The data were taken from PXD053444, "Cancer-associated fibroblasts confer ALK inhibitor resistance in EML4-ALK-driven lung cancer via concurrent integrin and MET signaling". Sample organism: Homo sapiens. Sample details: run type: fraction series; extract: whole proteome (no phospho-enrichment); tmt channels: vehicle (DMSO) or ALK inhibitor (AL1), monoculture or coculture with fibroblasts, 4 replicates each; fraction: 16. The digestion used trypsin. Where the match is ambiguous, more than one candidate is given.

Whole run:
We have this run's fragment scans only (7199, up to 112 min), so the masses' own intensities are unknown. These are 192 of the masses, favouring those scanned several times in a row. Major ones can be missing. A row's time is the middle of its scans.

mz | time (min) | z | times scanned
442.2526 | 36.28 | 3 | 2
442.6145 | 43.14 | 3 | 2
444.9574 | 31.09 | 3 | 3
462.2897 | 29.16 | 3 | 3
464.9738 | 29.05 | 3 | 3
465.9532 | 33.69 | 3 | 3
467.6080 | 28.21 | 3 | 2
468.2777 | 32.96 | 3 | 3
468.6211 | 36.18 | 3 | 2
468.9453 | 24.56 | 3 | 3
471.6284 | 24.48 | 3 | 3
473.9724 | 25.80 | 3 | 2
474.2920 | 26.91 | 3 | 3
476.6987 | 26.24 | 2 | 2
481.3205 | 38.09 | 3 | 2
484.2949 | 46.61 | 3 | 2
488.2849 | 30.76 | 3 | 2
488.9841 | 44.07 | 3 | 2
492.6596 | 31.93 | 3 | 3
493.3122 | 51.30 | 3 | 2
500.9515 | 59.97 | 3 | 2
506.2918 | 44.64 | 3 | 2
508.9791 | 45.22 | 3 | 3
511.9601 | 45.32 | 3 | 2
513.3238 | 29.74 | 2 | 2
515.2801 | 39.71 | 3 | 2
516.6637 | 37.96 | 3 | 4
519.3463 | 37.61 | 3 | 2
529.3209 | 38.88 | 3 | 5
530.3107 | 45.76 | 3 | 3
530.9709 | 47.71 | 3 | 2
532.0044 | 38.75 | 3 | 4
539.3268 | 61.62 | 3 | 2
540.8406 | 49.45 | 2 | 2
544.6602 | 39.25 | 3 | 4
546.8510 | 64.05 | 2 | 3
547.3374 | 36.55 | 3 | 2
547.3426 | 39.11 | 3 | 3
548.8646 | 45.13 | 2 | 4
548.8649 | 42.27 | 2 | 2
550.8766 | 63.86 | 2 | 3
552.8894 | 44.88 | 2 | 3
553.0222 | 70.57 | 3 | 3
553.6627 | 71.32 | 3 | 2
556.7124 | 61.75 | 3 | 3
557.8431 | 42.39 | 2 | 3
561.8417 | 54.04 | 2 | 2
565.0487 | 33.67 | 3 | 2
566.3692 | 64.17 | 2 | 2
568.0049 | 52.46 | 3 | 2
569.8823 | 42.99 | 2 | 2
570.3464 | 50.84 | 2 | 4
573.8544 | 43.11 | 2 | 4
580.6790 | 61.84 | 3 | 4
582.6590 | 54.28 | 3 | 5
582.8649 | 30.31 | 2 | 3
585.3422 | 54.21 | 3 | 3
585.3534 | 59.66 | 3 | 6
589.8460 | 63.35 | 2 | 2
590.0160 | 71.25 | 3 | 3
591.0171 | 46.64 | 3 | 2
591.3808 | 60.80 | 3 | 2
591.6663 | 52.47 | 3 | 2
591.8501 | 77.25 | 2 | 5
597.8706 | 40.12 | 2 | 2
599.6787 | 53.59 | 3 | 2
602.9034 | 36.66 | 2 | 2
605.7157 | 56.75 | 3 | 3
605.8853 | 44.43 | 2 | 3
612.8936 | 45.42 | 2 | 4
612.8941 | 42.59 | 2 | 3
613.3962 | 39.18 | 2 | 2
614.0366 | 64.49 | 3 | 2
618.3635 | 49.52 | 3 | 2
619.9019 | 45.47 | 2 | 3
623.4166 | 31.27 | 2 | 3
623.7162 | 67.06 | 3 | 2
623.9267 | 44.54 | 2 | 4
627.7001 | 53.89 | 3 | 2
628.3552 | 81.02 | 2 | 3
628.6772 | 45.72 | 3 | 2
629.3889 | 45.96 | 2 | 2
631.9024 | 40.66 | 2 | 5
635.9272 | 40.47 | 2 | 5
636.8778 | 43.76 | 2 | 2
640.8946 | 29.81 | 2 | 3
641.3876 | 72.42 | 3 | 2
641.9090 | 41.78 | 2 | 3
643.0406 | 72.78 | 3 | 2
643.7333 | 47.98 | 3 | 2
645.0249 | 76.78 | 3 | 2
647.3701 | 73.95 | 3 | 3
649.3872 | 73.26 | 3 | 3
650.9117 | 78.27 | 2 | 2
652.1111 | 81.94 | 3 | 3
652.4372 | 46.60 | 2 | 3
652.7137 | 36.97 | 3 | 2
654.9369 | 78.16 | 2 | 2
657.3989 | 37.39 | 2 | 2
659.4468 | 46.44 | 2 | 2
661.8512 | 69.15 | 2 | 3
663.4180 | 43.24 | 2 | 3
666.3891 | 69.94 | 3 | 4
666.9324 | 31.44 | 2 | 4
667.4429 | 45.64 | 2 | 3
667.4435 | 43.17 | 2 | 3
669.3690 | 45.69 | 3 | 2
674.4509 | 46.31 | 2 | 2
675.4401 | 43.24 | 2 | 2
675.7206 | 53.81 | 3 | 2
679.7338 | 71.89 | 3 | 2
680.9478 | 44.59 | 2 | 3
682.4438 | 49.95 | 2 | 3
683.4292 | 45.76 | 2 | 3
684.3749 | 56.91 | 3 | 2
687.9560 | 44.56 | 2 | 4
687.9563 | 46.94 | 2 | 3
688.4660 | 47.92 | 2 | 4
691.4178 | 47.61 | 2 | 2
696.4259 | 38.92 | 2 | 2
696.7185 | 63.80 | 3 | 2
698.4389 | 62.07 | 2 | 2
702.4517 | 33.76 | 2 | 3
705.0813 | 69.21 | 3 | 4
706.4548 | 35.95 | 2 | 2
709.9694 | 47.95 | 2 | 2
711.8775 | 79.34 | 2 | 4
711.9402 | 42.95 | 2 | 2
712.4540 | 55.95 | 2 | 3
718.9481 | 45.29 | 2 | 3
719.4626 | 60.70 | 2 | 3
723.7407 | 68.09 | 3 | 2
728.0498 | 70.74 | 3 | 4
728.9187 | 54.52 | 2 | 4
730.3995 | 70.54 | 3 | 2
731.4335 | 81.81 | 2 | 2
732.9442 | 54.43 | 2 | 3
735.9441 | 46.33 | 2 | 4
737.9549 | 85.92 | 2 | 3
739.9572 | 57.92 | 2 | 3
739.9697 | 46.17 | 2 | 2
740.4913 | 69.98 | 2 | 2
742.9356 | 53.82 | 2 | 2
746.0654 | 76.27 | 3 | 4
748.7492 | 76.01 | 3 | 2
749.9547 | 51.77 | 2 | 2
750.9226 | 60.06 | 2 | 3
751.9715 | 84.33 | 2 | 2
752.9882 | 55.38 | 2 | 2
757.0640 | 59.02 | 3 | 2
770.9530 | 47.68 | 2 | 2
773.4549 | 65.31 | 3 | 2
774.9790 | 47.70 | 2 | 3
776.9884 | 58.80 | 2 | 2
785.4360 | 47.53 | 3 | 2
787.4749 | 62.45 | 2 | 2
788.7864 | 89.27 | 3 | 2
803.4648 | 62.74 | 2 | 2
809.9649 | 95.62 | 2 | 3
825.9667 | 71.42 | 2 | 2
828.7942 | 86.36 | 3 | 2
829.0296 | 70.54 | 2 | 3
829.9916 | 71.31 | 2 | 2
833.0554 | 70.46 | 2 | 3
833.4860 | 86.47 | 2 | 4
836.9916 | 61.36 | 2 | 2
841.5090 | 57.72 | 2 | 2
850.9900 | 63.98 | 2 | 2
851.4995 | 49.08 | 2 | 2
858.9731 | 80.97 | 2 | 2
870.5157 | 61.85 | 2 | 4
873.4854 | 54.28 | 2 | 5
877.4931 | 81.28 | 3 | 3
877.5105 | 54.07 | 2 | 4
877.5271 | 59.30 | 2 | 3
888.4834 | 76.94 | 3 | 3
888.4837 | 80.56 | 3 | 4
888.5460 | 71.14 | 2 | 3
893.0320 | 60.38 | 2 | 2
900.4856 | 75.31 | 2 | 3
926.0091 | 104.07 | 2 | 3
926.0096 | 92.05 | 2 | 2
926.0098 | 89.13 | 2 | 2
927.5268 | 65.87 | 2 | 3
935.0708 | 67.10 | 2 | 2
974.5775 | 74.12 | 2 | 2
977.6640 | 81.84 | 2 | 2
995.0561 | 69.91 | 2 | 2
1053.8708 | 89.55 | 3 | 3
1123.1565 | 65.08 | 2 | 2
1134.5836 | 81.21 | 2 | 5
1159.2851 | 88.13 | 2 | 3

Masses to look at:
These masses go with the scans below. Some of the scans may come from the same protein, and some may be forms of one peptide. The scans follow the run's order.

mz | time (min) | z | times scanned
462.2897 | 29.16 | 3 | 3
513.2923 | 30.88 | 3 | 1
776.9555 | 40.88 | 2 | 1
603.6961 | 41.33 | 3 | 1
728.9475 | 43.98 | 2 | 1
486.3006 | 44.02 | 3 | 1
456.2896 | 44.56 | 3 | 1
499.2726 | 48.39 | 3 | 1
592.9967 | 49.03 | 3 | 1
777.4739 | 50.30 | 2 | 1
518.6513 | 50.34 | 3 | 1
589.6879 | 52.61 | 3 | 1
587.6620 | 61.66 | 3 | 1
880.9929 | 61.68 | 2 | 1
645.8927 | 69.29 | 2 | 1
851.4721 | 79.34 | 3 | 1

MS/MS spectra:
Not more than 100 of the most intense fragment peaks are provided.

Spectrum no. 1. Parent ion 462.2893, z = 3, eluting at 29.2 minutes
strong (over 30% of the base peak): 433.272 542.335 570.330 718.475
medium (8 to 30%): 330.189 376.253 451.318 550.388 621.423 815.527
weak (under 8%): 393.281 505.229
Peak annotations: y1 = 451.318, y2 = 550.388, y3 = 621.423, y4 = 718.475, y5 = 815.527, b1 = 376.253, b2 = 433.272, b3 = 570.330, a3 = 542.335
Plausible peptides:
1) (tmtpro)-AGHPPAVK(tmtpro) - 99%
From: Death-associated protein 1 (DAP, P51397)

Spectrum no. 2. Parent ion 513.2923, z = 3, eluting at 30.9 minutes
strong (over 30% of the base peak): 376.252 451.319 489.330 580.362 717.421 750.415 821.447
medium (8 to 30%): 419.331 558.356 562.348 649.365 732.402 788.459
Peak annotations: y1 = 451.319, y2 = 580.362, y3 = 717.421, y4 = 788.459, b1 = 376.252, b2 = 489.330, b3 = 649.365, b4 = 750.415, b5 = 821.447, y2-H2O = 562.348, b4-H2O = 732.402
Plausible peptides:
1) (tmtpro)-ALC(cam)TAHEK(tmtpro) - 99%
From: Zinc finger C3HC-type protein 1 (ZC3HC1, Q86WB0)

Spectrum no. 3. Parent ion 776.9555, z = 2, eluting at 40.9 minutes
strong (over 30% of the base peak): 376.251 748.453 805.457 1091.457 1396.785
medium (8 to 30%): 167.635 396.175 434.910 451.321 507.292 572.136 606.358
Peak annotations: y1 = 451.321, y4 = 748.453, b1 = 376.251, b2 = 507.292, b3 = 606.358, b5 = 805.457
Plausible peptides:
1) (tmtpro)-AMVAQPAEK(tmtpro) - 99%
From: Protein Niban 1 (NIBAN1, Q9BZQ8)

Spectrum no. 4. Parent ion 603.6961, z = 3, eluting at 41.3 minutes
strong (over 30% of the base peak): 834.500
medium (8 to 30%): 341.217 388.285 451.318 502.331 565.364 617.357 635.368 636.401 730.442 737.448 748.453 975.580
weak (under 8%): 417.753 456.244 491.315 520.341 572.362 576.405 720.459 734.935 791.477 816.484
Peak annotations: y1 = 451.318, y2 = 565.364, y3 = 636.401, y4 = 737.448, y5 = 834.500, y5++ = 417.753, y8++ = 734.935, y9++ = 791.477, b3 = 341.217, b4 = 456.244, b6 = 975.580, y5-H2O = 816.484, SK(tmtpro)-H2O internal = 502.331, SK(tmtpro) internal = 520.341, DSK(tmtpro)-H2O internal = 617.357, DSK(tmtpro) internal = 635.368, LDSK(tmtpro) internal = 748.453
Plausible peptides:
1) NILDSK(tmtpro)PTANK(tmtpro) - 99%
From: Coronin-1C (CORO1C, Q9ULV4)

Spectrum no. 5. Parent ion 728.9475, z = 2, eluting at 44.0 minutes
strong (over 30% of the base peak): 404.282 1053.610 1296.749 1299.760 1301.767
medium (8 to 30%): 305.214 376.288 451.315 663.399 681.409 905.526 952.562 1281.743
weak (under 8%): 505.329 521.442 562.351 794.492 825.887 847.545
Peak annotations: y1 = 451.315, y3 = 681.409, y4 = 794.492, y6 = 952.562, y7 = 1053.610, b1 = 404.282, b2 = 505.329, b3 = 562.351, b4 = 663.399, b6 = 905.526, a1 = 376.288, cleaved tag = 305.214
Plausible peptides:
1) (tmtpro)-VTGTLETK(tmtpro) - 99%
From: Non-selective voltage-gated ion channel VDAC2 (VDAC2, P45880)

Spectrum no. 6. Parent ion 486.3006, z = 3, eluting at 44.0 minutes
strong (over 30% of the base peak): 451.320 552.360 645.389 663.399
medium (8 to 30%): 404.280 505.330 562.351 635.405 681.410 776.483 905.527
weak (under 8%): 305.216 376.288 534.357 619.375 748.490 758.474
Same neutral mass as scan 5, in a different charge state and at about the same time. Recurring here: scan 5's b1, b2, b3, b4, b6, y1 and y3.
Peak annotations: y1 = 451.320, y3 = 681.410, b1 = 404.280, b2 = 505.330, b3 = 562.351, b4 = 663.399, b5 = 776.483, b6 = 905.527, b4-H2O = 645.389, b5-H2O = 758.474, a1 = 376.288, a3 = 534.357, a4 = 635.405, a5 = 748.490, cleaved tag = 305.216
Plausible peptides:
1) (tmtpro)-VTGTLETK(tmtpro) - 99%
From: Non-selective voltage-gated ion channel VDAC2 (VDAC2, P45880)

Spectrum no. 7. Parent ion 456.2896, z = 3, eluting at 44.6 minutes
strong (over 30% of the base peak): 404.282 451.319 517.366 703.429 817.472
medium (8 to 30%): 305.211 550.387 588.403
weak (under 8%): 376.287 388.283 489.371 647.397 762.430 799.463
Peak annotations: y1 = 451.319, y2 = 550.387, b1 = 404.282, b2 = 517.366, b3 = 588.403, b4 = 703.429, b5 = 817.472, y3-NH3 = 647.397, y4-NH3 = 762.430, b5-H2O = 799.463, a1 = 376.287, a2 = 489.371, cleaved tag = 305.211
Plausible peptides:
1) (tmtpro)-VIADNVK(tmtpro) - 99%
From: Triosephosphate isomerase (TPI1, P60174)

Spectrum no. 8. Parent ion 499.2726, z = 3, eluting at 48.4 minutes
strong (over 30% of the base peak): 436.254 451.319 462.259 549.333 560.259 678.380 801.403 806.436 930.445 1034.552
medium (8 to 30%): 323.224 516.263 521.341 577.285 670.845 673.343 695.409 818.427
Peak annotations: y3 = 462.259, y4 = 577.285, y6 = 818.427, b1 = 436.254, b2 = 549.333, b3 = 678.380, b4 = 806.436, b6 = 1034.552, y4-NH3 = 560.259, y5-NH3 = 673.343, y6-NH3 = 801.403, y7-NH3 = 930.445, a2 = 521.341
Plausible peptides:
1) (tmtpro)-MLEQLDMRR - 99%
From: Spliceosome RNA helicase DDX39B (DDX39B, Q13838) (or a close relative)

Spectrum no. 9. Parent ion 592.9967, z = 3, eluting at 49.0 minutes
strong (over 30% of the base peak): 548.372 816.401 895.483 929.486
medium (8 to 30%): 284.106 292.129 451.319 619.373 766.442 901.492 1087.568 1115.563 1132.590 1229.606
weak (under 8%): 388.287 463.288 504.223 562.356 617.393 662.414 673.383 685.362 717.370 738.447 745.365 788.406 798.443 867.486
Peak annotations: y1 = 451.319, y2 = 548.372, y3 = 662.414, b4 = 504.223, b6 = 745.365, b7 = 816.401, b8 = 929.486, b9 = 1115.563, b10 = 1229.606, a6 = 717.370, a7 = 788.406, a8 = 901.492, a9 = 1087.568
Plausible peptides:
1) MSERQLALWNPK(tmtpro) - 99%
From: Coronin-1C (CORO1C, Q9ULV4)

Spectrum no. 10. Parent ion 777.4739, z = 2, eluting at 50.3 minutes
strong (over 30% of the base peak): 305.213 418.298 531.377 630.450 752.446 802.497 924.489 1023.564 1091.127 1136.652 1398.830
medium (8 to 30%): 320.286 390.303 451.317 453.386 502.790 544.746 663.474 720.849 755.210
Peak annotations: y1 = 451.317, y4 = 752.446, y6 = 924.489, y7 = 1023.564, y8 = 1136.652, b1 = 418.298, b2 = 531.377, b3 = 630.450, b5 = 802.497, a1 = 390.303, cleaved tag = 305.213
Plausible peptides:
1) (tmtpro)-IIVGDATEK(tmtpro) - 99%
From: Splicing factor 45 (RBM17, Q96I25)

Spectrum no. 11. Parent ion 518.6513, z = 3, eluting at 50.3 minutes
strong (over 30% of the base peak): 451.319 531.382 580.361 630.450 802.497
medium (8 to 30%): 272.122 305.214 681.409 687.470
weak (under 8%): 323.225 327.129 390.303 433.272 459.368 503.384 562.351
The same neutral mass as scan 10, at another charge and at about the same time. The peaks in common include that scan's b2, b3, b5 and y1.
Peak annotations: y1 = 451.319, y2 = 580.361, y3 = 681.409, b2 = 531.382, b3 = 630.450, b4 = 687.470, b5 = 802.497, y2-H2O = 562.351, a1 = 390.303, a2 = 503.384, VGD internal = 272.122, cleaved tag = 305.214
Plausible peptides:
1) (tmtpro)-IIVGDATEK(tmtpro) - 99%
From: Splicing factor 45 (RBM17, Q96I25)

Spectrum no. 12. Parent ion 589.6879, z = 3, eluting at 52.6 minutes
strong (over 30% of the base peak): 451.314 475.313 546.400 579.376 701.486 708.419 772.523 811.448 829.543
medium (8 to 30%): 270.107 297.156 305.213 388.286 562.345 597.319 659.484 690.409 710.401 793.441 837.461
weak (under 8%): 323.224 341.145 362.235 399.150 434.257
Peak annotations: y1 = 451.314, y2 = 579.376, y3 = 708.419, y4 = 837.461, b1 = 362.235, b2 = 475.313, b4 = 701.486, b5 = 772.523, b6 = 829.543, y2-NH3 = 562.345, y3-H2O = 690.409, cleaved tag = 305.213
Plausible peptides:
1) (tmtpro)-GIILAGTEEQK(tmtpro) - 99%
From: Complex I assembly factor ACAD9, mitochondrial (ACAD9, Q9H845)

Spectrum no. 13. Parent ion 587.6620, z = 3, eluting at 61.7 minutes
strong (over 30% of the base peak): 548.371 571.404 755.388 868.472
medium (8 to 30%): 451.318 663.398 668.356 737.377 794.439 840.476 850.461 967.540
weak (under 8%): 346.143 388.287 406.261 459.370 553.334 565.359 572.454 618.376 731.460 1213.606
Peak annotations: y1 = 451.318, y2 = 548.371, y3 = 663.398, y4 = 794.439, b1 = 406.261, b2 = 553.334, b3 = 668.356, b4 = 755.388, b5 = 868.472, b6 = 967.540, b8 = 1213.606, b4-H2O = 737.377, b5-H2O = 850.461, a5 = 840.476, VMD internal = 346.143
Plausible peptides:
1) (tmtpro)-TFDSIVMDPK(tmtpro) - 99%
From: Protein disulfide-isomerase A4 (PDIA4, P13667)

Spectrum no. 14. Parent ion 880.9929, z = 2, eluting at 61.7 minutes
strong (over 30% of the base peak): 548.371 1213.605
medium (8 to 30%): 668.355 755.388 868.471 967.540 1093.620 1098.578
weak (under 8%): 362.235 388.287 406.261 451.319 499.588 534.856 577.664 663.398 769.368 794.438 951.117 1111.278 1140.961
The same neutral mass as scan 13, at another charge and at about the same time. Recurring here: that scan's b4, b5, b6, b8, y1, y2, y3 and y4.
Peak annotations: y1 = 451.319, y2 = 548.371, y3 = 663.398, y4 = 794.438, y7 = 1093.620, b1 = 406.261, b3 = 668.355, b4 = 755.388, b5 = 868.471, b6 = 967.540, b7 = 1098.578, b8 = 1213.605
Plausible peptides:
1) (tmtpro)-TFDSIVMDPK(tmtpro) - 99%
From: Protein disulfide-isomerase A4 (PDIA4, P13667)

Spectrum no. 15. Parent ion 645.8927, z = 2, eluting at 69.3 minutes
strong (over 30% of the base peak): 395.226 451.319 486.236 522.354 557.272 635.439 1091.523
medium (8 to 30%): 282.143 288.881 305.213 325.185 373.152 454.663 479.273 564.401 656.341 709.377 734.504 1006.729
Peak annotations: y1 = 451.319, y2 = 522.354, y3 = 635.439, y4 = 734.504, b3 = 373.152, b4 = 486.236, b5 = 557.272, b6 = 656.341, cleaved tag = 305.213
Plausible peptides:
1) (ac)-AVC(cam)IAVIAK(tmtpro) - 99%
From: Trafficking protein particle complex subunit 2-like protein (TRAPPC2L, Q9UL33)

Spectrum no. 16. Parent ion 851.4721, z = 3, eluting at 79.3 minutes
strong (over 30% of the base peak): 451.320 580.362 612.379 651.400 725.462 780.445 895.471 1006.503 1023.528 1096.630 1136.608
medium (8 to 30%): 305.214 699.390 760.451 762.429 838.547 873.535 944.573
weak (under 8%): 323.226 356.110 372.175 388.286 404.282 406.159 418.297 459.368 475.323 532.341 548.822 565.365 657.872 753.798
Peak annotations: y1 = 451.320, y2 = 580.362, y3 = 651.400, y4 = 780.445, y5 = 895.471, y6 = 1023.528, y7 = 1136.608, b1 = 418.297, b2 = 475.323, b3 = 612.379, b4 = 725.462, b5 = 838.547, b7 = 1096.630, b7++ = 548.822, b9++ = 657.872, y4-H2O = 762.429, y6-NH3 = 1006.503, b10-H2O++ = 699.390, LEE internal = 372.175, EEF internal = 406.159, cleaved tag = 305.214
Plausible peptides:
1) (tmtpro)-LGHILEEFATLQDEAEK(tmtpro) as its M+1 isotope - 99%
From: N-alpha-acetyltransferase 35, NatC auxiliary subunit (NAA35, Q5VZE5)

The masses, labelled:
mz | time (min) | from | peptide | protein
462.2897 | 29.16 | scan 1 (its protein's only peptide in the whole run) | (tmtpro)-AGHPPAVK(tmtpro) | DAP (rests on one peptide)
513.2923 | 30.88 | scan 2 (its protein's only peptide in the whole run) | (tmtpro)-ALC(cam)TAHEK(tmtpro) | ZC3HC1 (rests on one peptide)
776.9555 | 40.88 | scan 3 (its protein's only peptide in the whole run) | (tmtpro)-AMVAQPAEK(tmtpro) | NIBAN1 (rests on one peptide)
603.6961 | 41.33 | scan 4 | NILDSK(tmtpro)PTANK(tmtpro) | CORO1C
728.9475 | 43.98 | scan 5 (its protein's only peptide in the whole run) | (tmtpro)-VTGTLETK(tmtpro) | VDAC2 (rests on one peptide)
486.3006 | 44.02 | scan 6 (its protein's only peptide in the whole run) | (tmtpro)-VTGTLETK(tmtpro) | VDAC2 (rests on one peptide)
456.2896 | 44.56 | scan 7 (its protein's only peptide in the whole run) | (tmtpro)-VIADNVK(tmtpro) | TPI1 (rests on one peptide)
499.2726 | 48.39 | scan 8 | (tmtpro)-MLEQLDMRR | DDX39B (or a close relative)
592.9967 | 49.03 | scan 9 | MSERQLALWNPK(tmtpro) | CORO1C
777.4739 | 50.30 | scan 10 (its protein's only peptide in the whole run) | (tmtpro)-IIVGDATEK(tmtpro) | RBM17 (rests on one peptide)
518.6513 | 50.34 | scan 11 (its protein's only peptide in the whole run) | (tmtpro)-IIVGDATEK(tmtpro) | RBM17 (rests on one peptide)
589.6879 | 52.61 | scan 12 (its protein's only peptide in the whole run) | (tmtpro)-GIILAGTEEQK(tmtpro) | ACAD9 (rests on one peptide)
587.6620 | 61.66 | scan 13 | (tmtpro)-TFDSIVMDPK(tmtpro) | PDIA4
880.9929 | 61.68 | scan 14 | (tmtpro)-TFDSIVMDPK(tmtpro) | PDIA4
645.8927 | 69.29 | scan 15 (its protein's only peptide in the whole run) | (ac)-AVC(cam)IAVIAK(tmtpro) | TRAPPC2L (rests on one peptide)
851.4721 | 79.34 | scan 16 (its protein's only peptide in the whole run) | (tmtpro)-LGHILEEFATLQDEAEK(tmtpro) as its M+1 isotope | NAA35 (rests on one peptide)

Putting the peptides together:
- Scans 4 and 9: 2 peptides of Coronin-1C (CORO1C, Q9ULV4). These scans cover residues 240-251 and 408-418 of its 474 residues.